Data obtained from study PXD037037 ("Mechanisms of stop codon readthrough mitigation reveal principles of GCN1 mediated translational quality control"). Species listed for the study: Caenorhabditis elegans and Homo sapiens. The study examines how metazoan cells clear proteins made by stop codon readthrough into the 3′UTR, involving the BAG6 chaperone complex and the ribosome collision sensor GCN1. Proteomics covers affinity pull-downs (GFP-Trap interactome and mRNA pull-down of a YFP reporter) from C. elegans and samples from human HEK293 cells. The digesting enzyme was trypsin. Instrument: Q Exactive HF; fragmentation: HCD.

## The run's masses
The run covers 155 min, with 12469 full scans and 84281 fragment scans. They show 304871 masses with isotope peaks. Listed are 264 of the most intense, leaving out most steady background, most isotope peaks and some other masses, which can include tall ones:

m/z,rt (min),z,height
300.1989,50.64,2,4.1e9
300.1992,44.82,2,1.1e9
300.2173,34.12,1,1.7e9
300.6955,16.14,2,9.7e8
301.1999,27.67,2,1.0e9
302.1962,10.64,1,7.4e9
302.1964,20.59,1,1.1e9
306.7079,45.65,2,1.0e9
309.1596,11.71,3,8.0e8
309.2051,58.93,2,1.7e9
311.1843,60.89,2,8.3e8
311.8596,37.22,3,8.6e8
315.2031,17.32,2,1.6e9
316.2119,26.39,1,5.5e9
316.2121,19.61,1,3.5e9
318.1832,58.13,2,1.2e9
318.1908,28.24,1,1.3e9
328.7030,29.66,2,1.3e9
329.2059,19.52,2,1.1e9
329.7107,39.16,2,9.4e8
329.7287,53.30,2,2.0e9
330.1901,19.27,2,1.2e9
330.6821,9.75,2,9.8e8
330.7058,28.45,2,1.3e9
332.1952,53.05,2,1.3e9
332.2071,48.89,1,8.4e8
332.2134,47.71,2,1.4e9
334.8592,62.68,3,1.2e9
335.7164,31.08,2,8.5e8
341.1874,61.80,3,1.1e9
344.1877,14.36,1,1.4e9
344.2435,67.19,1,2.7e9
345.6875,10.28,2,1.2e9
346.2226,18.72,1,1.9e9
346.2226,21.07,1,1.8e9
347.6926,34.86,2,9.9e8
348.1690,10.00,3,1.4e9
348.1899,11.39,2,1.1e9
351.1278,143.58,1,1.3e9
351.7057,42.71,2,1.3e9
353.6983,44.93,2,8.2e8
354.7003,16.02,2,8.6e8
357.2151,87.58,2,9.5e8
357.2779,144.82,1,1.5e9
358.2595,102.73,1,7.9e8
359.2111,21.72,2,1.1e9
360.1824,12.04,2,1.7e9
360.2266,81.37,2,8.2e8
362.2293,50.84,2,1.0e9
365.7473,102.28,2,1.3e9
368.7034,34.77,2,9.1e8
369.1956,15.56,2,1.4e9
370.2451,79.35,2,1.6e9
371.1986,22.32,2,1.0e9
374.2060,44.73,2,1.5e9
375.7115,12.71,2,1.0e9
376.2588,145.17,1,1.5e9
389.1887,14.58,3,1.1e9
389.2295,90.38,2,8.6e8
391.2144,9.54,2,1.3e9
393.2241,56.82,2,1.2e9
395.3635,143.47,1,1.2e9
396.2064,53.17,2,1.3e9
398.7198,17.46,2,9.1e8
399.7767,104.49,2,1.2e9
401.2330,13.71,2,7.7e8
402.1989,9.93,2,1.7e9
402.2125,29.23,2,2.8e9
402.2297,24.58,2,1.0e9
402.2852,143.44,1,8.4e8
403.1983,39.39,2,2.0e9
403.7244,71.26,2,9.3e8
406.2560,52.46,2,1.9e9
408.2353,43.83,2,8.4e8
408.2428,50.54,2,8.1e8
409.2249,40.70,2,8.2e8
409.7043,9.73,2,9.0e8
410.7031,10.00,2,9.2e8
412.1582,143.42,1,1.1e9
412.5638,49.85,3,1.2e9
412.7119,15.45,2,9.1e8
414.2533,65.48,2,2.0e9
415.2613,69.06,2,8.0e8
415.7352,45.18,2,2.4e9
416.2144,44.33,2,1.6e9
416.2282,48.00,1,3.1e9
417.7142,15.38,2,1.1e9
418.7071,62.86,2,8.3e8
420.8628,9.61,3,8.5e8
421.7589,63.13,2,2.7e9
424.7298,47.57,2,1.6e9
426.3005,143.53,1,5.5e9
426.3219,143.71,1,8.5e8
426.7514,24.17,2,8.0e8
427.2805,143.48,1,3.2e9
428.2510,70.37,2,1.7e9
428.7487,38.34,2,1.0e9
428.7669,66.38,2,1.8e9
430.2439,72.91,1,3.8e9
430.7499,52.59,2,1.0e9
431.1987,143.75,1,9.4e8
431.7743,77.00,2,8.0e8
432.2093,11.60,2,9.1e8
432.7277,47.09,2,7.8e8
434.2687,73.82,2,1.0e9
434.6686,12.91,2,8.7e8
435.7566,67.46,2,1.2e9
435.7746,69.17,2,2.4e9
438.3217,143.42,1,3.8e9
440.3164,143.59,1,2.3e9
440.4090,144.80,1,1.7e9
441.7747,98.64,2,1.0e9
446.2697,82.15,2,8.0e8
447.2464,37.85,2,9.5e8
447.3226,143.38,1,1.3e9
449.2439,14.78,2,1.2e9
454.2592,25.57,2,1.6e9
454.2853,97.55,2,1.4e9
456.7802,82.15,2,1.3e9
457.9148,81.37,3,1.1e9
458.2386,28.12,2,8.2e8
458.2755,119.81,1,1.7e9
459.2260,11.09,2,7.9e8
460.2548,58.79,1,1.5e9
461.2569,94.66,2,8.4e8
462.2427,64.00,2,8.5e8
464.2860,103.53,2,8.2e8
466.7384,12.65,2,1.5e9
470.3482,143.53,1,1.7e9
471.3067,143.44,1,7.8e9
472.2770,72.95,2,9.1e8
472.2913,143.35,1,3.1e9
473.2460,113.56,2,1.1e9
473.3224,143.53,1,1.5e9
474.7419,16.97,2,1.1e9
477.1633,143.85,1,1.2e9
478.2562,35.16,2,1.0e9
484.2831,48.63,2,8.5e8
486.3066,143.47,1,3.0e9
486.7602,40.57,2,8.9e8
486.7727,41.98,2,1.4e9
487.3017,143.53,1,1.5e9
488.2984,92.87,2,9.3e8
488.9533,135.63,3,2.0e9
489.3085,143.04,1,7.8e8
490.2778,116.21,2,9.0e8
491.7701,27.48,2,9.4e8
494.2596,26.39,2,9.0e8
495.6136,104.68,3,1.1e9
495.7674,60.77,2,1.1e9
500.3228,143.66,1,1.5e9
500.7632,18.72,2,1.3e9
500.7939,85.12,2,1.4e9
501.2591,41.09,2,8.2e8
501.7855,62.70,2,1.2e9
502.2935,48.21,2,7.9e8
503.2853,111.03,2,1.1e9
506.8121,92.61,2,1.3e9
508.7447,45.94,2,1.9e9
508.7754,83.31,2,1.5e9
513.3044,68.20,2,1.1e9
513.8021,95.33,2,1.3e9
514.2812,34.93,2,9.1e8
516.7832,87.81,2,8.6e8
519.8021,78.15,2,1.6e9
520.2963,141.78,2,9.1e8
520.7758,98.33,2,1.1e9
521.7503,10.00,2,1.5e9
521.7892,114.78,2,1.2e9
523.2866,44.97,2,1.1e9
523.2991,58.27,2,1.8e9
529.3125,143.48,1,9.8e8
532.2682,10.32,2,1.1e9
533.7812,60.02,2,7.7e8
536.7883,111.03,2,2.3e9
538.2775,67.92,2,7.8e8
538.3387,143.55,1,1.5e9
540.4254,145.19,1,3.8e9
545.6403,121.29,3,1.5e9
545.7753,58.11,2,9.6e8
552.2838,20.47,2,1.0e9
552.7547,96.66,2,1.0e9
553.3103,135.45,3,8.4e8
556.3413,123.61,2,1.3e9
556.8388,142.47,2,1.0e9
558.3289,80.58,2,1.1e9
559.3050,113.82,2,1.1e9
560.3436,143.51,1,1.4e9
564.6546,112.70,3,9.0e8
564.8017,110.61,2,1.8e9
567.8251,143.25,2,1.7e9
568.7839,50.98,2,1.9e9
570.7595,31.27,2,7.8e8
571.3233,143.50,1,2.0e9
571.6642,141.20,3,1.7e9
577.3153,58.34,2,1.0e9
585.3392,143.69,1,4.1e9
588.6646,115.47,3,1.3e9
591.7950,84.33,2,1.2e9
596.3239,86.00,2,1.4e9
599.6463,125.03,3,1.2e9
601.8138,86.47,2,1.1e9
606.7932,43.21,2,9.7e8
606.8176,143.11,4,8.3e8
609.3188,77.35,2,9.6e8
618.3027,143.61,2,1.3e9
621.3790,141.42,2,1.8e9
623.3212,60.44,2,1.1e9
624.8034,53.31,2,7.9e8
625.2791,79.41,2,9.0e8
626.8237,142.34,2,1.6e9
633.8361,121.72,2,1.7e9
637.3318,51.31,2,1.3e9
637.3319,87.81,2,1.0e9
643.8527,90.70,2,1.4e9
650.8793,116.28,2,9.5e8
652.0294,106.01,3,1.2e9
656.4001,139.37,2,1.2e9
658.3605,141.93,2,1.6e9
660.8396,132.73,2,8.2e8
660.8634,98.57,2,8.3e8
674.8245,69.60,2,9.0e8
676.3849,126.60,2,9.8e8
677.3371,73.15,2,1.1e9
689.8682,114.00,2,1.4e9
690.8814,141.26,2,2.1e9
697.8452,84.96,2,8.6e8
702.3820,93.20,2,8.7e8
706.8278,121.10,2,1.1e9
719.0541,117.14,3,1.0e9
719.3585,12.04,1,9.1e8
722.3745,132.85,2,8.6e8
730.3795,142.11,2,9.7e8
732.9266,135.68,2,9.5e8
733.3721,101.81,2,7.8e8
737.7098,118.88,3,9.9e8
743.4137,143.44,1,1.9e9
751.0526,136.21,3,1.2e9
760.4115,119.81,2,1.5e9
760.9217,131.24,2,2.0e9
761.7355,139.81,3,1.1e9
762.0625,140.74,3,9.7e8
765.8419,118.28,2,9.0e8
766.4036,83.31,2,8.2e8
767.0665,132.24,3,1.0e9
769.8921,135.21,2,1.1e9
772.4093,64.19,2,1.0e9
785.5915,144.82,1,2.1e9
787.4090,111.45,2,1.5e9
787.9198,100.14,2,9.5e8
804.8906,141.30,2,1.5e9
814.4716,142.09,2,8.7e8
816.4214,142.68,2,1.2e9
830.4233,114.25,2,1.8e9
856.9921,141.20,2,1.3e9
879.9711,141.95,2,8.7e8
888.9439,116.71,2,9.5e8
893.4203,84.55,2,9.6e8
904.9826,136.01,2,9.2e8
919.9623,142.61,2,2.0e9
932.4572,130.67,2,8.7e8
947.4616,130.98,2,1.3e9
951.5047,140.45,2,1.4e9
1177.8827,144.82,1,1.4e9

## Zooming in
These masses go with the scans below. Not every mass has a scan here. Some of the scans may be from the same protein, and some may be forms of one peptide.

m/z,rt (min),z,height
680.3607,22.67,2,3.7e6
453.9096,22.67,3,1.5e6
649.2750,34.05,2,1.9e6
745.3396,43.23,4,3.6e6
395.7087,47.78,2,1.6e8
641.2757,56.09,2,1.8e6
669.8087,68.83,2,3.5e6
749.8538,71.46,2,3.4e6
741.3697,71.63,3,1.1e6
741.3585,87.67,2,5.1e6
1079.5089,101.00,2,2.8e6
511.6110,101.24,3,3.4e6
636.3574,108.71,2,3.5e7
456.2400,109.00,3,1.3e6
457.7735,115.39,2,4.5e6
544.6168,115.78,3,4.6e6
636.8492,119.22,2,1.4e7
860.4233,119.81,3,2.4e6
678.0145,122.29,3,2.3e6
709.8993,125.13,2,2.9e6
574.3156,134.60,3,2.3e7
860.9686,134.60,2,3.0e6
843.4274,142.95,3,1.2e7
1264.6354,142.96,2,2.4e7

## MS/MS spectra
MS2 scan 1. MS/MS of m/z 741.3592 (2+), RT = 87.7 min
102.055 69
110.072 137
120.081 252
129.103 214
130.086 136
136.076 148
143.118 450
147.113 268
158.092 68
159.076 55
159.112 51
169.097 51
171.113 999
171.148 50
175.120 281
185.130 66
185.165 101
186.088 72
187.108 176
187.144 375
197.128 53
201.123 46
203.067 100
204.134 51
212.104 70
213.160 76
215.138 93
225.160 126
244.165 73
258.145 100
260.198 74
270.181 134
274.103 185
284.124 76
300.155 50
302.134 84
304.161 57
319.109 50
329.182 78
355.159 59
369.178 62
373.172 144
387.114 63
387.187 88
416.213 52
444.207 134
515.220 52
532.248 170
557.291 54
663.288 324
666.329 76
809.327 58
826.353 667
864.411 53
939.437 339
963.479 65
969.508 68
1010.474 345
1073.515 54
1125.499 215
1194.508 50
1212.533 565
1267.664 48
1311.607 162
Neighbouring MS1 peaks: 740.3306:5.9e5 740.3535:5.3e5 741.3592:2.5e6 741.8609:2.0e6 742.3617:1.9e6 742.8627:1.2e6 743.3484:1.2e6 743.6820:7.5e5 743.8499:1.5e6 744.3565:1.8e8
Fragment annotation: 175.120 -> y1, 304.161 -> y2, 532.248 -> y4, 663.288 -> y5, 826.353 -> y6, 939.437 -> y7, 1010.474 -> y8, 1125.499 -> y9, 1212.533 -> y10, 1311.607 -> y11, 171.113 -> b2, 270.181 -> b3, 158.092 -> y1-NH3, 515.220 -> y4-NH3, 809.327 -> y6-NH3, 143.118 -> a2, 159.112 -> VS-CO internal, 169.097 -> VS-H2O internal, 185.130 -> AL internal, 187.108 -> VS internal, 203.067 -> SD internal, 258.145 -> AVS internal, 274.103 -> SDA internal, 284.124 -> VSD-H2O internal, 300.155 -> DAL internal, 302.134 -> VSD internal, 373.172 -> AVSD internal, 387.187 -> SDAL internal, 102.055 -> immonium E, 136.076 -> immonium Y
Proposed sequence: VAVSDALYMNNER (confidence 0.99)
From: CCHC-type domain-containing protein (egc-2, Q18244)

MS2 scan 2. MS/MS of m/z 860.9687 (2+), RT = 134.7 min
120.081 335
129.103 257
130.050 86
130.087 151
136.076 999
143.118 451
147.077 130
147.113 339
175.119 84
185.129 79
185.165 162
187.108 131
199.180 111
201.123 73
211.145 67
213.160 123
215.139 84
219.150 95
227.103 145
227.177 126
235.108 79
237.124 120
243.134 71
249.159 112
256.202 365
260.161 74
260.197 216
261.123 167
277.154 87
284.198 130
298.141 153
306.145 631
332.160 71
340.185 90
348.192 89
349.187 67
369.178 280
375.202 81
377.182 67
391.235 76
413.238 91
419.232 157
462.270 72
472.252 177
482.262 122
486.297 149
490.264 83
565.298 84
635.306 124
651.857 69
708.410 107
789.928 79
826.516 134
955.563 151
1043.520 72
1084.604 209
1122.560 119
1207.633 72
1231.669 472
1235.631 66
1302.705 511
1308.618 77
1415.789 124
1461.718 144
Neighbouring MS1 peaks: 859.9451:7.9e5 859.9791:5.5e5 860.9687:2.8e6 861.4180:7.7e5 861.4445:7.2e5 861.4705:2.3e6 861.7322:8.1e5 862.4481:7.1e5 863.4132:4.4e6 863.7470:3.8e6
Fragment annotation: 147.113 -> y1, 260.197 -> y2, 486.297 -> y4, 826.516 -> y7, 955.563 -> y8, 1084.604 -> y9, 1231.669 -> y10, 1302.705 -> y11, 651.857 -> y11(2+), 1415.789 -> y12, 789.928 -> y13(2+), 306.145 -> b3, 419.232 -> b4, 490.264 -> b5, 1122.560 -> b10, 1235.631 -> b11, 1461.718 -> b13, 129.103 -> y1-H2O, 130.087 -> y1-NH3, 472.252 -> b5-H2O, 391.235 -> a4, 462.270 -> a5, 185.129 -> LA internal, 211.145 -> LP internal, 215.139 -> EL-CO internal, 227.103 -> PE internal, 235.108 -> AY internal, 243.134 -> EL internal, 249.159 -> YL-CO internal, 277.154 -> YL internal, 340.185 -> LPE internal, 348.192 -> AYL internal, 120.081 -> immonium F, 136.076 -> immonium Y
Proposed sequence: AAYLAFEEARLPELK (confidence 0.99)
From: Coiled-coil domain-containing protein (CELE_Y73E7A.1, Q9GUM1)

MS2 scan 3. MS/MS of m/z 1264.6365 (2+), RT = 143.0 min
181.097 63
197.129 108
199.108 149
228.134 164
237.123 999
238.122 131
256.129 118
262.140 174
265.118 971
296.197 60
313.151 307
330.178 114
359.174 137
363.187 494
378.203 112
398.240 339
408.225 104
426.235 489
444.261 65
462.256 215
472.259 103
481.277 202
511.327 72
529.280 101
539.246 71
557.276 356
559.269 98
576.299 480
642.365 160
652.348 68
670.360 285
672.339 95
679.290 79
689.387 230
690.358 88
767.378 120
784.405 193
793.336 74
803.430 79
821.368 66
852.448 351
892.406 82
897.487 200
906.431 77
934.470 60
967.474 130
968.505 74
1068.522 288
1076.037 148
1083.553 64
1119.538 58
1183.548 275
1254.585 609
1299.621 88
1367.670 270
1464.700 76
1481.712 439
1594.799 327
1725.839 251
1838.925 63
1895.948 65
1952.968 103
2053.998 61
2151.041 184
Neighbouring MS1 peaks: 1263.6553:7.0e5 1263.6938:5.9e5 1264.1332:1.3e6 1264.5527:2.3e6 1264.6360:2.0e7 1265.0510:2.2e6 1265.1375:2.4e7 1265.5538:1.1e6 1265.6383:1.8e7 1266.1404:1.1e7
Fragment annotation: 262.140 -> y2, 363.187 -> y3, 462.256 -> y4, 689.387 -> y6, 852.448 -> y7, 967.474 -> y8, 1068.522 -> y9, 1183.548 -> y10, 1254.585 -> y11, 1367.670 -> y12, 1481.712 -> y13, 1594.799 -> y14, 1725.839 -> y15, 1838.925 -> y16, 1895.948 -> y17, 2053.998 -> y19, 1076.037 -> y20(2+), 265.118 -> b2, 378.203 -> b3, 576.299 -> b5, 803.430 -> b8, 934.470 -> b9, 1952.968 -> b18, 559.269 -> y5-NH3, 672.339 -> b7-H2O, 237.123 -> a2, 181.097 -> PT-H2O internal, 199.108 -> PT internal, 228.134 -> LN internal, 256.129 -> PTG internal, 313.151 -> PTGG internal, 359.174 -> MLN internal, 426.235 -> PTGGL internal, 472.259 -> LMLN internal, 557.276 -> PTGGLM internal
Proposed sequence: TYLPTGGLMLNIADTDYLNVTDK (confidence 0.99)
From: Mitochondrial prohibitin complex protein 2 (phb-2, P50093)

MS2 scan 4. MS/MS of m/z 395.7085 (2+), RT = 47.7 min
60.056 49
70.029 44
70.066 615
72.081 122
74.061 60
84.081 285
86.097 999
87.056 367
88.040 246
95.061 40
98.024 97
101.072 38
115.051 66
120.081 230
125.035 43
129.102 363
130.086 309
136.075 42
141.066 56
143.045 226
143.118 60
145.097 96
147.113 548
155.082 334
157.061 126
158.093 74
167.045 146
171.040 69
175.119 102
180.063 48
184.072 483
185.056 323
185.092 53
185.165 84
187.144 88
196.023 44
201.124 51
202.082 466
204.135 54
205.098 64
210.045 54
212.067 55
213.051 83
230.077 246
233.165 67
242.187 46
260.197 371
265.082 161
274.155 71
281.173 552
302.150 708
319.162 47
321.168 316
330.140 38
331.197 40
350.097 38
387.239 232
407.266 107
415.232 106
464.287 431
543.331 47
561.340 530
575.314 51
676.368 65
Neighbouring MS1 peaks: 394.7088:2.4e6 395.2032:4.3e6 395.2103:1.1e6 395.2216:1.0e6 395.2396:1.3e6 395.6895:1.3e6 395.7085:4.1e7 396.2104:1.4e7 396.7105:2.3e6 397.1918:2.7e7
Fragment annotation: 147.113 -> y1, 260.197 -> y2, 407.266 -> y3, 464.287 -> y4, 561.340 -> y5, 281.173 -> y5(2+), 676.368 -> y6, 230.077 -> b2, 129.102 -> y1-H2O, 130.086 -> y1-NH3, 242.187 -> y2-H2O, 212.067 -> b2-H2O, 213.051 -> b2-NH3, 87.056 -> a1, 202.082 -> a2, 155.082 -> PG internal, 205.098 -> GF internal, 302.150 -> PGF internal, 415.232 -> PGFL internal, 70.066 -> immonium P, 84.081 -> immonium K-NH3, 86.097 -> immonium L/I, 88.040 -> immonium D, 120.081 -> immonium F
Proposed sequence: NDPGFLK (confidence 0.99)
From: Mitochondrial prohibitin complex protein 2 (phb-2, P50093)

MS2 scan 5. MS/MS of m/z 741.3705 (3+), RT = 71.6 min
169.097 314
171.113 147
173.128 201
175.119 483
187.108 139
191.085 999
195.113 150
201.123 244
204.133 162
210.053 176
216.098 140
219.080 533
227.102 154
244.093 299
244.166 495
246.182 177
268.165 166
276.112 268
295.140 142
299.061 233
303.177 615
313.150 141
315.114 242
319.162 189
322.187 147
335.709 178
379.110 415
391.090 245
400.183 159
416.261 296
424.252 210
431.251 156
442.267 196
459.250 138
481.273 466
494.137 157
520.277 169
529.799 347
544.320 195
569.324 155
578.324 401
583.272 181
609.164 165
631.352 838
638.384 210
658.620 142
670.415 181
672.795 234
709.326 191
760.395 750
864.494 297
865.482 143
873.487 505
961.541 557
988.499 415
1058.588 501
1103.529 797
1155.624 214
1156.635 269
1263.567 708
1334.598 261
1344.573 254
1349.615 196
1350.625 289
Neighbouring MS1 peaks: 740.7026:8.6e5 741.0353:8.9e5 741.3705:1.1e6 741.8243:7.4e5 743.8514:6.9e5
Fragment annotation: 244.166 -> y2, 442.267 -> y4, 638.384 -> y6, 864.494 -> y8, 961.541 -> y9, 481.273 -> y9(2+), 1058.588 -> y10, 529.799 -> y10(2+), 578.324 -> y11(2+), 187.108 -> b2, 424.252 -> y4-H2O, 569.324 -> y11-H2O(2+), 169.097 -> b2-H2O, 295.140 -> PSQ-H2O internal, 313.150 -> PSQ internal, 400.183 -> PSQS internal, 520.277 -> PPEPV internal
Proposed sequence: VSM(ox)APSQSSSSPPPPEPVPTPK isolated at M+2 (confidence 0.65) or VSMAP(ox)SQSSSSPPPPEPVPTPK isolated at M+2 (confidence 0.25)
From: Coronin-7 (pod-1, K8ESK9)

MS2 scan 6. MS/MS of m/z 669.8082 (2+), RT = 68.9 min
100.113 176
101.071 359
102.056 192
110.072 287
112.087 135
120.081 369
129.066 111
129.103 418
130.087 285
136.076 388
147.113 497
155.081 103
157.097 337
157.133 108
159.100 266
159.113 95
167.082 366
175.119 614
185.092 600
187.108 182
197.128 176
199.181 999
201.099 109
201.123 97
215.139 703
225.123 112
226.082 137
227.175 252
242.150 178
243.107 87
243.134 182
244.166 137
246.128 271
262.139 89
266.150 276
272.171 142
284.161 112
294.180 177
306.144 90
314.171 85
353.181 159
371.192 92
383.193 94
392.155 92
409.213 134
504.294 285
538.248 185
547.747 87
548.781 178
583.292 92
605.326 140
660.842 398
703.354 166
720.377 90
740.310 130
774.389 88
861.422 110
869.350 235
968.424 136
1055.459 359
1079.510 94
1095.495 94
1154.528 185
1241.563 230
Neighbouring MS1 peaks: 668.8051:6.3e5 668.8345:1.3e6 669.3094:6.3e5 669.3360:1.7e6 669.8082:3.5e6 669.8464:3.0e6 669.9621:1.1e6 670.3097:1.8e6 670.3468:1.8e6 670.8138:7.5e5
Fragment annotation: 147.113 -> y1, 262.139 -> y2, 409.213 -> y3, 538.248 -> y4, 740.310 -> y6, 869.350 -> y7, 968.424 -> y8, 1055.459 -> y9, 1154.528 -> y10, 1241.563 -> y11, 185.092 -> b2, 284.161 -> b3, 371.192 -> b4, 129.103 -> y1-H2O, 130.087 -> y1-NH3, 167.082 -> b2-H2O, 266.150 -> b3-H2O, 353.181 -> b4-H2O, 157.097 -> a2, 102.056 -> immonium E, 120.081 -> immonium F
Proposed sequence: PSVSVESDEFDK (confidence 0.99)
From: Uncharacterized protein (CELE_ZK1053.2, O45994)

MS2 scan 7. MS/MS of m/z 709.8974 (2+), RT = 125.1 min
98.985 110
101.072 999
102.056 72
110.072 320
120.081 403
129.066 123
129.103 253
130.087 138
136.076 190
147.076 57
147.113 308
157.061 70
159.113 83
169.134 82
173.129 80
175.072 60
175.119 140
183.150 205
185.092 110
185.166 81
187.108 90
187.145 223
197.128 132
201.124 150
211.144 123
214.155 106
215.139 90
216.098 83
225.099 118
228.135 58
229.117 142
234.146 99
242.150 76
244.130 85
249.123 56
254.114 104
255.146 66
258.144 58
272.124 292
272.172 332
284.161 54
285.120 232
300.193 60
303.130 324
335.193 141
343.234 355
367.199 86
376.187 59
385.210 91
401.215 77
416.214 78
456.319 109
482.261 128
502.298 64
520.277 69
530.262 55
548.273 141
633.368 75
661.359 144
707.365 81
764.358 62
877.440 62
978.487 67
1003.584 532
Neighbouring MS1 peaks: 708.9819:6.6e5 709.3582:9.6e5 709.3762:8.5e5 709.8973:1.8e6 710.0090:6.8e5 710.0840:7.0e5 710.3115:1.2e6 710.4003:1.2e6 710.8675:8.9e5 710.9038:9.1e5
Fragment annotation: 147.113 -> y1, 343.234 -> y3, 456.319 -> y4, 1003.584 -> y9, 502.298 -> y9(2+), 175.072 -> b2, 303.130 -> b3, 416.214 -> b4, 129.103 -> y1-H2O, 130.087 -> y1-NH3, 157.061 -> b2-H2O, 285.120 -> b3-H2O, 147.076 -> a2, 254.114 -> PSS-H2O internal, 272.124 -> PSS internal, 385.210 -> LPSS internal, 548.273 -> PSSLY internal, 661.359 -> PSSLYL internal, 101.072 -> immonium Q, 136.076 -> immonium Y
Proposed sequence: SSQLPSSLYLPVK (confidence 0.85)
From: Uncharacterized protein (CELE_ZK1053.2, O45994)

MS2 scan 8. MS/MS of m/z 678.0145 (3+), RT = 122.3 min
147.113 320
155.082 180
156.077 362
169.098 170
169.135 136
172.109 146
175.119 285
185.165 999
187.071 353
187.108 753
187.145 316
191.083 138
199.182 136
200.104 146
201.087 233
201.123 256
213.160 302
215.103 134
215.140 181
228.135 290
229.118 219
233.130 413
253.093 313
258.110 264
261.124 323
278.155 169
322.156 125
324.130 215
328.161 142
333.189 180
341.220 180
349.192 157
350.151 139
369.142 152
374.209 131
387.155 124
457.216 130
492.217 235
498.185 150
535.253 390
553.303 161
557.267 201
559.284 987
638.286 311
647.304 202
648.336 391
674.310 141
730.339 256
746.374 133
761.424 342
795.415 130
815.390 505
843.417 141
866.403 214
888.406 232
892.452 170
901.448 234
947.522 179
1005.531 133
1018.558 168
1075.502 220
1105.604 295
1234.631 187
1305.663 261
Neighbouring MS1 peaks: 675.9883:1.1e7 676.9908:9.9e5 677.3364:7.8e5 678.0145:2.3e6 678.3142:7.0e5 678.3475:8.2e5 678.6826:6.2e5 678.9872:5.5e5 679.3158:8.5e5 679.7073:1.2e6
Fragment annotation: 147.113 -> y1, 278.155 -> y2, 349.192 -> y3, 535.253 -> y5, 648.336 -> y6, 761.424 -> y7, 947.522 -> y8, 1018.558 -> y9, 1105.604 -> y10, 553.303 -> y10(2+), 1234.631 -> y11, 1305.663 -> y12, 746.374 -> y14(2+), 213.160 -> b2, 341.220 -> b3, 261.124 -> y2-NH3, 901.448 -> y17-H2O(2+), 185.165 -> a2, 258.110 -> AEG internal
Proposed sequence: IVQAEGEAESAK(cm)LLGEAMK (confidence 0.75)
From: Mitochondrial prohibitin complex protein 2 (phb-2, P50093), if the peptide is right

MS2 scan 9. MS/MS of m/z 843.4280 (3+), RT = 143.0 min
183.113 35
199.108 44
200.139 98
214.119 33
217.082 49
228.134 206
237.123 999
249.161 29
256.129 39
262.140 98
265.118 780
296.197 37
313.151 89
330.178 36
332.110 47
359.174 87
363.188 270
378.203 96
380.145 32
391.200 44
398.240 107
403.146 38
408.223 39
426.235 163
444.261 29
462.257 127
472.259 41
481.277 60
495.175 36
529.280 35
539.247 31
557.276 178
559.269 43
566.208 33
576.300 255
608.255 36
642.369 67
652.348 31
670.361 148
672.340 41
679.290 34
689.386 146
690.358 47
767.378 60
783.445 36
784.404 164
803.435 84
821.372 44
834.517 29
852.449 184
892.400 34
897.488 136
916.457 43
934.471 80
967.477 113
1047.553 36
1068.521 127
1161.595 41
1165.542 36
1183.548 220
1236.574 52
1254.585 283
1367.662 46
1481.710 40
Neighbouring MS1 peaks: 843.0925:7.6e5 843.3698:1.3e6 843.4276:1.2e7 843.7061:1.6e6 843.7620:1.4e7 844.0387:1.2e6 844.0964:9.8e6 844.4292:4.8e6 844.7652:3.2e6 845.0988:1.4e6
Same neutral mass as scan 3, in a different charge state and at about the same time. The peaks in common include that scan's y6, y7, y8, y9, y10, y11, y12 and y13.
Fragment annotation: 262.140 -> y2, 363.188 -> y3, 462.257 -> y4, 689.386 -> y6, 852.449 -> y7, 967.477 -> y8, 1068.521 -> y9, 1183.548 -> y10, 1254.585 -> y11, 1367.662 -> y12, 1481.710 -> y13, 265.118 -> b2, 378.203 -> b3, 576.300 -> b5, 803.435 -> b8, 934.471 -> b9, 1047.553 -> b10, 1161.595 -> b11, 559.269 -> y5-NH3, 1165.542 -> y10-H2O, 1236.574 -> y11-H2O, 672.340 -> b7-H2O, 916.457 -> b9-H2O, 237.123 -> a2, 199.108 -> PT internal, 200.139 -> LN-CO internal, 214.119 -> NV internal, 217.082 -> DT internal, 228.134 -> LN internal, 256.129 -> PTG internal, 313.151 -> PTGG internal, 332.110 -> DTD internal, 359.174 -> MLN internal, 380.145 -> TDY internal, 391.200 -> YLN internal, 403.146 -> ADTD internal, 426.235 -> PTGGL internal, 472.259 -> LMLN internal, 495.175 -> DTDY internal, 557.276 -> PTGGLM internal
Proposed sequence: TYLPTGGLMLNIADTDYLNVTDK (confidence 0.99)
From: Mitochondrial prohibitin complex protein 2 (phb-2, P50093)

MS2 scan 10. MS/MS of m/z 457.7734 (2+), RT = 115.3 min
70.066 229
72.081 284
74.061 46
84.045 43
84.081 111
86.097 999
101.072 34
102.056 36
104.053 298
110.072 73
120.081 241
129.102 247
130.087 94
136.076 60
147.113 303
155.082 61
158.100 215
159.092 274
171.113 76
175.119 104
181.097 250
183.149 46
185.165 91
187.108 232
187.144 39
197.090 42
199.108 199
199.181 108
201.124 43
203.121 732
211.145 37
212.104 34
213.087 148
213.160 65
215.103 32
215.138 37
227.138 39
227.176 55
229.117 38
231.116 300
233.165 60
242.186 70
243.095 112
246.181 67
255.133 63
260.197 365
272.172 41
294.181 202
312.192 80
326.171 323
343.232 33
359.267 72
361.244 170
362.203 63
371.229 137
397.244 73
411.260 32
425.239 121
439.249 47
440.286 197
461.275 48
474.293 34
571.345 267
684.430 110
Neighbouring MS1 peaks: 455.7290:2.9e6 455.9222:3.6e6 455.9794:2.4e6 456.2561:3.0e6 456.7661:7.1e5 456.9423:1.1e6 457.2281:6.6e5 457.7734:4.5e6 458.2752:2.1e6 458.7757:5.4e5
Fragment annotation: 147.113 -> y1, 246.181 -> y2, 359.267 -> y3, 474.293 -> y4, 571.345 -> y5, 684.430 -> y6, 231.116 -> b2, 129.102 -> y1-H2O, 130.087 -> y1-NH3, 203.121 -> a2, 183.149 -> IP-CO internal, 185.165 -> VI-CO internal, 201.124 -> DL-CO internal, 211.145 -> IP internal, 213.087 -> PD internal, 213.160 -> VI internal, 229.117 -> DL internal, 326.171 -> IPD internal, 425.239 -> VIPD internal, 70.066 -> immonium P, 72.081 -> immonium V, 84.081 -> immonium K-NH3, 86.097 -> immonium L/I, 104.053 -> immonium M
Proposed sequence: MVIPDLVK (confidence 0.99)
From: Uncharacterized protein (CELE_ZK1053.2, O45994)

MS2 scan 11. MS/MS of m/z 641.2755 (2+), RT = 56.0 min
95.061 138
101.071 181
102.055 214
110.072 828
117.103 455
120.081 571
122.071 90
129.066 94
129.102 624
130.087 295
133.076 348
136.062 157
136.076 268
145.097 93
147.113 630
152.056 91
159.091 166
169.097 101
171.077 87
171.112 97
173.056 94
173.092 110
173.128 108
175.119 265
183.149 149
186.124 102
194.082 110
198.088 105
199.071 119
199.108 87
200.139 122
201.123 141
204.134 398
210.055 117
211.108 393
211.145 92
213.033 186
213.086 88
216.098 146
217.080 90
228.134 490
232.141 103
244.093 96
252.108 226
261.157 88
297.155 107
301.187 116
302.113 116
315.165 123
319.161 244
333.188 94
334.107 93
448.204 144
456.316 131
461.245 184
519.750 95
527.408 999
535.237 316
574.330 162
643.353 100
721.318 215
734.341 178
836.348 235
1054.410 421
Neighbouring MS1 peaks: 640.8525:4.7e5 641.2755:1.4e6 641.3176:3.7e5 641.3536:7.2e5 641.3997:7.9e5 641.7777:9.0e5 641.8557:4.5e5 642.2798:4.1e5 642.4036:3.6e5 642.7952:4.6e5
Fragment annotation: 147.113 -> y1, 204.134 -> y2, 319.161 -> y3, 448.204 -> y4, 535.237 -> y5, 721.318 -> y6, 836.348 -> y7, 1054.410 -> y9, 228.134 -> b2, 315.165 -> b3, 129.102 -> y1-H2O, 130.087 -> y1-NH3, 186.124 -> y2-H2O, 211.108 -> b2-NH3, 297.155 -> b3-H2O, 200.139 -> a2, 334.107 -> SMD internal, 101.071 -> immonium Q, 102.055 -> immonium E, 159.091 -> immonium W
Proposed sequence: VQSMDWSEDGK (confidence 0.99)
From: Coronin-7 (pod-1, K8ESK9)

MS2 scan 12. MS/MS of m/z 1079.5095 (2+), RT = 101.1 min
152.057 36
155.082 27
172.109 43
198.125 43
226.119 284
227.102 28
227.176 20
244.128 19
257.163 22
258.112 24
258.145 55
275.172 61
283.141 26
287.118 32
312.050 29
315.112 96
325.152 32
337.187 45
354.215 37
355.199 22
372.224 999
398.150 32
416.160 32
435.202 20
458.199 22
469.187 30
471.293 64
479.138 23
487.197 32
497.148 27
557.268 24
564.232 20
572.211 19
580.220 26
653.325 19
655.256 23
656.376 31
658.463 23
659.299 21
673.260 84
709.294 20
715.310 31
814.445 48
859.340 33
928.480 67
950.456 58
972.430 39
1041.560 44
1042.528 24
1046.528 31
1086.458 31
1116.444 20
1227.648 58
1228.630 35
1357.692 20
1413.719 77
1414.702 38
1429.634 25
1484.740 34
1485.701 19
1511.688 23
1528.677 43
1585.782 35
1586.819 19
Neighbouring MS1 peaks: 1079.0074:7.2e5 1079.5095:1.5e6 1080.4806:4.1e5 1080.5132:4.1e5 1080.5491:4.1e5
Fragment annotation: 275.172 -> y2, 372.224 -> y3, 471.293 -> y4, 656.376 -> y6, 814.445 -> y8, 928.480 -> y9, 1041.560 -> y10, 1227.648 -> y11, 1413.719 -> y13, 1484.740 -> y14, 1585.782 -> y15, 950.456 -> y18(2+), 258.112 -> b3, 572.211 -> b6, 673.260 -> b7, 1116.444 -> b11, 257.163 -> y2-H2O, 258.145 -> y2-NH3, 354.215 -> y3-H2O, 355.199 -> y3-NH3, 655.256 -> b7-H2O, 155.082 -> PG internal, 198.125 -> PQ-CO internal, 226.119 -> PQ internal, 227.102 -> EP internal, 315.112 -> PGC(cam) internal, 416.160 -> PGC(cam)T internal, 487.197 -> PGC(cam)TA internal
Proposed sequence: GAEPGC(cam)TAGEWLNGTNAVPQK isolated at M+1 (confidence 0.99)
From: Coronin-7 (pod-1, K8ESK9)

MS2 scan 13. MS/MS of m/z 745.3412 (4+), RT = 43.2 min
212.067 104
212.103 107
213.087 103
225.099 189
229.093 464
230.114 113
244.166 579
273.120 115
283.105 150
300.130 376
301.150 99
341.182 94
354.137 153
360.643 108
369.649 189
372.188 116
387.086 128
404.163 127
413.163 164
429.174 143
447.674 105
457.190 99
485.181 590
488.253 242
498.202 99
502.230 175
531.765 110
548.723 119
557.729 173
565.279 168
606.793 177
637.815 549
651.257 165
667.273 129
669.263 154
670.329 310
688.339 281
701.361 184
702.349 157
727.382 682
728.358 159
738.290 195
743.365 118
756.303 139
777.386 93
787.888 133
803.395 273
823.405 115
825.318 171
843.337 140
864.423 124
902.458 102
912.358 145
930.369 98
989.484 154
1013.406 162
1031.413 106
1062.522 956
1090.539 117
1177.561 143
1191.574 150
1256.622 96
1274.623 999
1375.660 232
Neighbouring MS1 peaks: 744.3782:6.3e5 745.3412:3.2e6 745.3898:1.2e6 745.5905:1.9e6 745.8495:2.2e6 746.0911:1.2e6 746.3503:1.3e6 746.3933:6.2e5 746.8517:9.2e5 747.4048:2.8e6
Fragment annotation: 565.279 -> y5, 702.349 -> y6, 803.395 -> y7, 902.458 -> y8, 989.484 -> y9, 1090.539 -> y10, 1177.561 -> y11, 1274.623 -> y12, 637.815 -> y12(2+), 1375.660 -> y13, 688.339 -> y13(2+), 787.888 -> y15(2+), 823.405 -> y16(2+), 225.099 -> b2, 354.137 -> b3, 485.181 -> b4, 669.263 -> b6, 756.303 -> b7, 843.337 -> b8, 930.369 -> b9, 1031.413 -> b10, 667.273 -> b13(2+), 1256.622 -> y12-H2O, 743.365 -> y14-H2O(2+), 651.257 -> b6-H2O, 738.290 -> b7-H2O, 369.649 -> b7-H2O(2+), 825.318 -> b8-H2O, 413.163 -> b8-H2O(2+), 912.358 -> b9-H2O, 1013.406 -> b10-H2O, 557.729 -> b11-H2O(2+), 457.190 -> a4, 212.103 -> QT-H2O internal, 230.114 -> QT internal, 273.120 -> NSA internal, 301.150 -> AQT internal, 372.188 -> AAQT internal
Proposed sequence: HSEMPSSSSTTNSAAQTPSTSVTHSTTEK (confidence 0.99)
From: Coronin-7 (pod-1, K8ESK9)

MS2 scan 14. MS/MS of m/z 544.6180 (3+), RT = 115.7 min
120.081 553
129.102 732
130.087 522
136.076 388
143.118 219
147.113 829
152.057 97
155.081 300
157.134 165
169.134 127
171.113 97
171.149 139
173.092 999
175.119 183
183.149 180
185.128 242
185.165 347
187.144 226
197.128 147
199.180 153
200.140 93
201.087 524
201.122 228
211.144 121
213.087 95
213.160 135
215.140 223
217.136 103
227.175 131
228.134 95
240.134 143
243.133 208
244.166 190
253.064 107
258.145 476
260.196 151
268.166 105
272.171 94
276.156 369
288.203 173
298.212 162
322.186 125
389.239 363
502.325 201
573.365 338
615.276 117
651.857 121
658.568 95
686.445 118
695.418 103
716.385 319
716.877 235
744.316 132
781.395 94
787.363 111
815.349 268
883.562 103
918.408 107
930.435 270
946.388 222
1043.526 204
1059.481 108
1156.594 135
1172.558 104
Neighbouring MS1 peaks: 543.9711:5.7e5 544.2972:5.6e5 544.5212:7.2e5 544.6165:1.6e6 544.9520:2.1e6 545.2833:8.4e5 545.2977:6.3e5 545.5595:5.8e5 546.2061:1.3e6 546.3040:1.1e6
Fragment annotation: 147.113 -> y1, 276.156 -> y2, 389.239 -> y3, 502.325 -> y4, 573.365 -> y5, 686.445 -> y6, 651.857 -> y11(2+), 716.385 -> y12(2+), 201.087 -> b2, 615.276 -> b5, 744.316 -> b6, 815.349 -> b7, 946.388 -> b8, 1059.481 -> b9, 129.102 -> y1-H2O, 130.087 -> y1-NH3, 258.145 -> y2-H2O, 173.092 -> a2, 787.363 -> a7, 157.134 -> LA-CO internal, 185.128 -> LA internal, 199.180 -> LL-CO internal, 215.140 -> LE-CO internal, 227.175 -> LL internal, 243.133 -> LE internal, 298.212 -> LAL internal
Proposed sequence: AEEEREAMLALLEK (confidence 0.99)
From: Uncharacterized protein (CELE_ZK1053.2, O45994)

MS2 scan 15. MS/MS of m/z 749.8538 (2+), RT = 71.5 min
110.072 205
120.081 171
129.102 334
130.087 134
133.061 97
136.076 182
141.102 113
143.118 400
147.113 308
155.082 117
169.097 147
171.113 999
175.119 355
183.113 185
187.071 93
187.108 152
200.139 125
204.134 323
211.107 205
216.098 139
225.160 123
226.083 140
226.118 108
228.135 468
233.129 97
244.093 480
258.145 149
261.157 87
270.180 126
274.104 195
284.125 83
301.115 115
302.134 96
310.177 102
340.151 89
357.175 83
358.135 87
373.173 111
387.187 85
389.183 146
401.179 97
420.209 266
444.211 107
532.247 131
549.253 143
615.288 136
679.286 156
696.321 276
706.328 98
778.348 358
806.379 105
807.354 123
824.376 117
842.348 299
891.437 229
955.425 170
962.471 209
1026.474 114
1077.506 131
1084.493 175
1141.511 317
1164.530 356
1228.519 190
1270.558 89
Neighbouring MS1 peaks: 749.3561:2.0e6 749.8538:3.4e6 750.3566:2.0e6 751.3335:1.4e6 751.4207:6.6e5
Fragment annotation: 175.119 -> y1, 532.247 -> y4, 679.286 -> y5, 842.348 -> y6, 955.425 -> y7, 1026.474 -> y8, 1141.511 -> y9, 1228.519 -> y10, 171.113 -> b2, 270.180 -> b3, 401.179 -> y3-NH3, 615.288 -> y5-CH4SO, 778.348 -> y6-CH4SO, 891.437 -> y7-CH4SO, 962.471 -> y8-CH4SO, 1164.530 -> y10-CH4SO, 143.118 -> a2, 258.145 -> AVS internal, 274.104 -> SDA internal, 284.125 -> VSD-H2O internal, 302.134 -> VSD internal, 358.135 -> NNE internal, 373.173 -> AVSD internal, 387.187 -> SDAL internal, 136.076 -> immonium Y
Proposed sequence: VAVSDALYM(ox)NNER isolated at M+1 (confidence 0.99)
From: CCHC-type domain-containing protein (egc-2, Q18244)

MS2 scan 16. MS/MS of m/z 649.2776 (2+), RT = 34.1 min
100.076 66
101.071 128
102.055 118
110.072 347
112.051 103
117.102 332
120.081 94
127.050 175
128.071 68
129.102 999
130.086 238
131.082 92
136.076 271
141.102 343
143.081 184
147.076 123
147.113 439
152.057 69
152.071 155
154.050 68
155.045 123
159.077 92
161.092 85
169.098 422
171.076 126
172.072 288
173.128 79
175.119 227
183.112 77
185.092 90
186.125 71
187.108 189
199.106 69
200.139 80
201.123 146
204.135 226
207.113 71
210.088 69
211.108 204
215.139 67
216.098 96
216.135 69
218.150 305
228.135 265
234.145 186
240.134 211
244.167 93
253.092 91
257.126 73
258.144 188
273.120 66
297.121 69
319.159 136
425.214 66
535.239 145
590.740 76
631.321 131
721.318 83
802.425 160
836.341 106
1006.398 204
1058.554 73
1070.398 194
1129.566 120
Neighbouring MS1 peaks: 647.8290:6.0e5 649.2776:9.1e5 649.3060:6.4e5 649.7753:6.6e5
Relative to scan 11, the neutral mass is about 16.00 Da heavier. Recurring here: scan 11's b2, y1, y2, y3, y5, y6 and y7. Moved by the same mass: scan 11's y9 to 1070.398.
Fragment annotation: 147.113 -> y1, 204.135 -> y2, 319.159 -> y3, 535.239 -> y5, 721.318 -> y6, 836.341 -> y7, 1070.398 -> y9, 228.135 -> b2, 129.102 -> y1-H2O, 130.086 -> y1-NH3, 186.125 -> y2-H2O, 187.108 -> y2-NH3, 590.740 -> y10-H2O(2+), 211.108 -> b2-NH3, 200.139 -> a2, 101.071 -> immonium Q, 102.055 -> immonium E
Proposed sequence: VQSM(ox)DWSEDGK (confidence 0.90)
From: Coronin-7 (pod-1, K8ESK9)

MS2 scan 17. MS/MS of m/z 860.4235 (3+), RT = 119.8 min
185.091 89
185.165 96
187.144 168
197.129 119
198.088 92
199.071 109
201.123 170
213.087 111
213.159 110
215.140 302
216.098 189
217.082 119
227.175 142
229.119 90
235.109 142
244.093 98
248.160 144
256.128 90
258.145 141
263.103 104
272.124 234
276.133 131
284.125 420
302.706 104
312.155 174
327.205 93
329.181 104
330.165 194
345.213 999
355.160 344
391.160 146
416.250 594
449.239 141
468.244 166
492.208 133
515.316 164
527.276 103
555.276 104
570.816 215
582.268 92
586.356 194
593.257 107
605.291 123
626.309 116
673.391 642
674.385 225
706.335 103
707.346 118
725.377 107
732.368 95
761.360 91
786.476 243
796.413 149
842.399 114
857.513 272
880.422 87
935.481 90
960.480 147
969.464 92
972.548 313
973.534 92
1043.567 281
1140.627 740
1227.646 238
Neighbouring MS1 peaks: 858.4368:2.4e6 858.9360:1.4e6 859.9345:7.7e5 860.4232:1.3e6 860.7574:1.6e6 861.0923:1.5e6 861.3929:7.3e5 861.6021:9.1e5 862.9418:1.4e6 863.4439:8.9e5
Fragment annotation: 248.160 -> y2, 345.213 -> y3, 416.250 -> y4, 515.316 -> y5, 586.356 -> y6, 673.391 -> y7, 786.476 -> y8, 857.513 -> y9, 972.548 -> y10, 1043.567 -> y11, 1140.627 -> y12, 570.816 -> y12(2+), 1227.646 -> y13, 215.140 -> b2, 330.165 -> b3, 605.291 -> b5, 706.335 -> b6, 327.205 -> y3-H2O, 197.129 -> b2-H2O, 312.155 -> b3-H2O, 187.144 -> a2, 185.091 -> SP internal, 198.088 -> TN-H2O internal, 199.071 -> TD-H2O internal, 201.123 -> IS internal, 216.098 -> TN internal, 217.082 -> TD internal, 235.109 -> DF-CO internal, 256.128 -> SPA internal, 258.145 -> SAV internal, 263.103 -> DF internal, 276.133 -> FQ internal, 284.125 -> PAD internal, 329.181 -> SAVA internal, 355.160 -> PADA internal, 391.160 -> DFQ internal, 468.244 -> PADAI internal, 492.208 -> TDFQ internal, 555.276 -> PADAIS internal
Proposed sequence: LTDFQTSTNSEQSPADAISAVAPTK (confidence 0.99)
From: Prion-like-(Q/N-rich)-domain-bearing protein (C55C3.3, Q18866)

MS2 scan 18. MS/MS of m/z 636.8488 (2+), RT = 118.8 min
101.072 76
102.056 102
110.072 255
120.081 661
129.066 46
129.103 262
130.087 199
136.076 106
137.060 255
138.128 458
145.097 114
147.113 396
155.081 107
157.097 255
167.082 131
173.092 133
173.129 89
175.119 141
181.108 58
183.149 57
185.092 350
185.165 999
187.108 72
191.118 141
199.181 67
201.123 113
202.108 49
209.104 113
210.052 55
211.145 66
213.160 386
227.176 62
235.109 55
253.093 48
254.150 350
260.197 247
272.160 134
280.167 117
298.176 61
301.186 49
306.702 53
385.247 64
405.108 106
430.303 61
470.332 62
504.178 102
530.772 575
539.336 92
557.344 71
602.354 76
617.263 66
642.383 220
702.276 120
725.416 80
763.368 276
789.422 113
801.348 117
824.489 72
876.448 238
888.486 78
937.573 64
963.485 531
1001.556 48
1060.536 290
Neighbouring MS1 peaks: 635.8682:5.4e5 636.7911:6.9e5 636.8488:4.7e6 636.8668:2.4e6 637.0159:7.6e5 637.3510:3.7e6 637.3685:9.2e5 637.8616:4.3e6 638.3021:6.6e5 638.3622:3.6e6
Fragment annotation: 147.113 -> y1, 260.197 -> y2, 763.368 -> y6, 876.448 -> y7, 963.485 -> y8, 1060.536 -> y9, 530.772 -> y9(2+), 213.160 -> b2, 129.103 -> y1-H2O, 130.087 -> y1-NH3, 185.165 -> a2, 280.167 -> LPS-H2O internal, 298.176 -> LPS internal, 405.108 -> C(cam)N(deam)E internal, 504.178 -> C(cam)N(deam)EV internal, 702.276 -> PSIC(cam)N(deam)E internal, 102.056 -> immonium E
Proposed sequence: VLPSIC(cam)N(deam)EVLK (confidence 0.95)
From: Mitochondrial prohibitin complex protein 2 (phb-2, P50093)

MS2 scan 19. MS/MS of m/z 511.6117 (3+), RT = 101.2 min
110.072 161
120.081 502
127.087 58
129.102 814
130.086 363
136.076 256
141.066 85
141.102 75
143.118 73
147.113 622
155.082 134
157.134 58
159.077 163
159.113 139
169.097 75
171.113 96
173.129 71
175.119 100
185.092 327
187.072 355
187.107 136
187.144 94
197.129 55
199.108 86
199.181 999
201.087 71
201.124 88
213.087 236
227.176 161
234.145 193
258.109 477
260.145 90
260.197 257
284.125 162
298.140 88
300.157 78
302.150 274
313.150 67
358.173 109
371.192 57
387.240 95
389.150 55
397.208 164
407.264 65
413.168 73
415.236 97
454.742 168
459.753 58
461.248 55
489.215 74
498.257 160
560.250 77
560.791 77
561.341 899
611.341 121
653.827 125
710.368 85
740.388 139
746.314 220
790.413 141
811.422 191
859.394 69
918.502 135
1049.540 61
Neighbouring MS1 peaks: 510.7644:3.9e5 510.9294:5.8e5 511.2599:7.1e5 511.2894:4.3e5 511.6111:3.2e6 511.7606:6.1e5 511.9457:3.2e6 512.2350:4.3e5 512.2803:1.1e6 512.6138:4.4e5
Against scan 4, the neutral mass is about 742.41 Da heavier. Recurring here: that scan's y1, y2, y3 and y5.
Fragment annotation: 147.113 -> y1, 260.197 -> y2, 407.264 -> y3, 561.341 -> y5, 790.413 -> y7, 918.502 -> y8, 459.753 -> y8(2+), 1049.540 -> y9, 560.791 -> y10(2+), 653.827 -> y12(2+), 710.368 -> y13(2+), 227.176 -> b2, 129.102 -> y1-H2O, 130.086 -> y1-NH3, 199.181 -> a2, 258.109 -> GEA internal, 300.157 -> LGE internal, 302.150 -> PGF internal, 358.173 -> KND internal, 371.192 -> LGEA internal, 389.150 -> GEAM internal, 415.236 -> PGFL internal, 489.215 -> MKND internal, 120.081 -> immonium F
Proposed sequence: LLGEAMKNDPGFLK (confidence 0.99)
From: Mitochondrial prohibitin complex protein 2 (phb-2, P50093)

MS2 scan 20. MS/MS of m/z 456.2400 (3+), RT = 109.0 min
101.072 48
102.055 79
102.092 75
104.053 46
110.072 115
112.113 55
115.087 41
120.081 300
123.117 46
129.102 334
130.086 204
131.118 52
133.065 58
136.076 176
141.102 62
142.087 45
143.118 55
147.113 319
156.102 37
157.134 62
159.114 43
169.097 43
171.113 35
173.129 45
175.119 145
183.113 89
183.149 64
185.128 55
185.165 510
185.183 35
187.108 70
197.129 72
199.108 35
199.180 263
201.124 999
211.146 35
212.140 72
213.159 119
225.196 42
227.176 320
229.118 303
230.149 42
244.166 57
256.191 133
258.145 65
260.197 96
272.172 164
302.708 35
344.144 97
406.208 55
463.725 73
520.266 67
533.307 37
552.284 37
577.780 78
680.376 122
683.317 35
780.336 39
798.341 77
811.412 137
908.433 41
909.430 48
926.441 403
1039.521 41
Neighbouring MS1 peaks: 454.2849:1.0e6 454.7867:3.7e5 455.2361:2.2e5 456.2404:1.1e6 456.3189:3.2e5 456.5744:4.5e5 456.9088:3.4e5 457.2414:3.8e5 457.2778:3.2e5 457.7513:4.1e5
Fragment annotation: 147.113 -> y1, 533.307 -> y4, 680.376 -> y5, 811.412 -> y6, 406.208 -> y6(2+), 926.441 -> y7, 463.725 -> y7(2+), 1039.521 -> y8, 520.266 -> y8(2+), 577.780 -> y9(2+), 213.159 -> b2, 129.102 -> y1-H2O, 130.086 -> y1-NH3, 258.145 -> y2-H2O, 908.433 -> y7-H2O, 185.165 -> a2, 344.144 -> DID internal, 102.055 -> immonium E, 104.053 -> immonium M, 120.081 -> immonium F
Proposed sequence: VLDIDMFRTEK (confidence 0.99)
From: Probable serine--tRNA ligase, cytoplasmic (sars-1, Q18678)

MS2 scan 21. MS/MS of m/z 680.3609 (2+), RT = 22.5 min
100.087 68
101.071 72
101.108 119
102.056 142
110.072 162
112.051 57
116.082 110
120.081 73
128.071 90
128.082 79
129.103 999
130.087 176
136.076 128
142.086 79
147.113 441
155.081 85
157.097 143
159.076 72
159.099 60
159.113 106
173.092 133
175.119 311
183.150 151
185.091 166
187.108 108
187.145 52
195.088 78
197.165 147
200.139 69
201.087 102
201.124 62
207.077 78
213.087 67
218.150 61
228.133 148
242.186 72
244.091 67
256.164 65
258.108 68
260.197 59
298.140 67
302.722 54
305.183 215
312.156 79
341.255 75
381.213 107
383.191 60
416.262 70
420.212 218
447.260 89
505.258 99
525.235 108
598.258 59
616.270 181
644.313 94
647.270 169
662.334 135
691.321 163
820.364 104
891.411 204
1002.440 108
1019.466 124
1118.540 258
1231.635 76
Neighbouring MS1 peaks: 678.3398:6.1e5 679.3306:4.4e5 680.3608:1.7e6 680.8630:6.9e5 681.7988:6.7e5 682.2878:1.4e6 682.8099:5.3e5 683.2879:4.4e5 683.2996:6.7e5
Fragment annotation: 147.113 -> y1, 218.150 -> y2, 305.183 -> y3, 505.258 -> y5, 691.321 -> y7, 820.364 -> y8, 891.411 -> y9, 1019.466 -> y10, 1118.540 -> y11, 1231.635 -> y12, 242.186 -> b2, 341.255 -> b3, 129.103 -> y1-H2O, 130.087 -> y1-NH3, 200.139 -> y2-H2O, 201.124 -> y2-NH3, 1002.440 -> y10-NH3, 101.108 -> a1, 258.108 -> AEG internal, 101.071 -> immonium Q, 102.056 -> immonium E
Proposed sequence: KIVQAEGEAESAK (confidence 0.99)
From: Mitochondrial prohibitin complex protein 2 (phb-2, P50093)

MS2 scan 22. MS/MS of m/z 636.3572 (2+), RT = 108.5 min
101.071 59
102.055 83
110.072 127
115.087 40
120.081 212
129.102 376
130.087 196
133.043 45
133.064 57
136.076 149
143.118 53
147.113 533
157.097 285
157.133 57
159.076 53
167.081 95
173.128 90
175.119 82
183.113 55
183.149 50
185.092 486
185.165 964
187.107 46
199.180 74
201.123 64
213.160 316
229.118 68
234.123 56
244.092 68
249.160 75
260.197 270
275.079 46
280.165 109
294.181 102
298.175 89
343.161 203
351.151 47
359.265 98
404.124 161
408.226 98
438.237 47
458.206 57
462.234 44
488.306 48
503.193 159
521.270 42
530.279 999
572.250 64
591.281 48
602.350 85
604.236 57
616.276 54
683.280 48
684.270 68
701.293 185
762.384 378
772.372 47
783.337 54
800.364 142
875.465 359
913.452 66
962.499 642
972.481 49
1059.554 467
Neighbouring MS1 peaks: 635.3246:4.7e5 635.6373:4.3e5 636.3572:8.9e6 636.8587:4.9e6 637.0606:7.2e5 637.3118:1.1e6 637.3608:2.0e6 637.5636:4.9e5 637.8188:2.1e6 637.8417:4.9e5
Compared with scan 18, the neutral mass is about 0.98 Da lighter. Recurring here: scan 18's b2, y1 and y2. Shifted by that mass, divided by the ion's charge: scan 18's y6 to 762.384, y7 to 875.465, y8 to 962.499, y9 to 1059.554, y9(2+) to 530.279.
Fragment annotation: 147.113 -> y1, 260.197 -> y2, 359.265 -> y3, 488.306 -> y4, 602.350 -> y5, 762.384 -> y6, 875.465 -> y7, 438.237 -> y7(2+), 962.499 -> y8, 1059.554 -> y9, 530.279 -> y9(2+), 213.160 -> b2, 913.452 -> b8, 129.102 -> y1-H2O, 130.087 -> y1-NH3, 521.270 -> y9-H2O(2+), 185.165 -> a2, 157.097 -> PS-CO internal, 167.081 -> PS-H2O internal, 173.128 -> SI-CO internal, 183.113 -> SI-H2O internal, 185.092 -> PS internal, 201.123 -> SI internal, 229.118 -> EV internal, 244.092 -> NE internal, 275.079 -> C(cam)N internal, 280.165 -> LPS-H2O internal, 298.175 -> LPS internal, 343.161 -> NEV internal, 404.124 -> C(cam)NE internal, 458.206 -> PSIC(cam) internal, 503.193 -> C(cam)NEV internal, 572.250 -> PSIC(cam)N internal, 701.293 -> PSIC(cam)NE internal, 102.055 -> immonium E, 133.043 -> immonium C(cam)
Proposed sequence: VLPSIC(cam)NEVLK (confidence 0.99)
From: Mitochondrial prohibitin complex protein 2 (phb-2, P50093)

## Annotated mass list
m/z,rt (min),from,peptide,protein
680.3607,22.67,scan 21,KIVQAEGEAESAK,phb-2
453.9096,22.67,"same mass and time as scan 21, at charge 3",KIVQAEGEAESAK,phb-2
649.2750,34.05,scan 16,VQSM(ox)DWSEDGK,pod-1
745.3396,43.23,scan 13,HSEMPSSSSTTNSAAQTPSTSVTHSTTEK,pod-1
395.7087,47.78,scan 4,NDPGFLK,phb-2
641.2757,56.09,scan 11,VQSMDWSEDGK,pod-1
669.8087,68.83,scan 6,PSVSVESDEFDK,Uncharacterized protein (O45994)
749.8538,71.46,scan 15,VAVSDALYM(ox)NNER isolated at M+1,egc-2
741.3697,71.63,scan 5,VSM(ox)APSQSSSSPPPPEPVPTPK isolated at M+2 (site uncertain),pod-1
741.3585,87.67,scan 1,VAVSDALYMNNER,egc-2
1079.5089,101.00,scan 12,GAEPGC(cam)TAGEWLNGTNAVPQK isolated at M+1,pod-1
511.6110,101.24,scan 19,LLGEAMKNDPGFLK,phb-2
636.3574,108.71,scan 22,VLPSIC(cam)NEVLK,phb-2
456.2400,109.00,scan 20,VLDIDMFRTEK,sars-1
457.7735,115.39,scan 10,MVIPDLVK,Uncharacterized protein (O45994)
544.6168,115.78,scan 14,AEEEREAMLALLEK,Uncharacterized protein (O45994)
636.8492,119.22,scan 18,VLPSIC(cam)N(deam)EVLK,phb-2
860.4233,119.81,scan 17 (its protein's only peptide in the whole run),LTDFQTSTNSEQSPADAISAVAPTK,C55C3.3 (rests on one peptide)
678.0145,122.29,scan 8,IVQAEGEAESAK(cm)LLGEAMK (uncertain),"phb-2, if the peptide is right"
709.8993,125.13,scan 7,SSQLPSSLYLPVK,Uncharacterized protein (O45994)
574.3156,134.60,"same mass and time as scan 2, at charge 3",AAYLAFEEARLPELK,Coiled-coil domain-containing protein (Q9GUM1)
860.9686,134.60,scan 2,AAYLAFEEARLPELK,Coiled-coil domain-containing protein (Q9GUM1)
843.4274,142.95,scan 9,TYLPTGGLMLNIADTDYLNVTDK,phb-2
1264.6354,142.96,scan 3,TYLPTGGLMLNIADTDYLNVTDK,phb-2

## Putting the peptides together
- Scans 3, 4, 9, 18, 19, 21 and 22: 5 peptides of Mitochondrial prohibitin complex protein 2 (phb-2, P50093). These scans cover residues 131-141, 223-249 and 270-292 of its 294 residues. Scan 8 may belong here too.
- Scans 5, 11, 12, 13 and 16: 4 peptides of Coronin-7 (pod-1, K8ESK9). These scans cover residues 217-227, 409-451 and 1005-1033 of its 1136 residues.
- Scans 6, 7, 10 and 14: 4 peptides of Uncharacterized protein (CELE_ZK1053.2, O45994). These scans cover residues 97-109, 190-197, 426-439 and 452-463 of its 536 residues.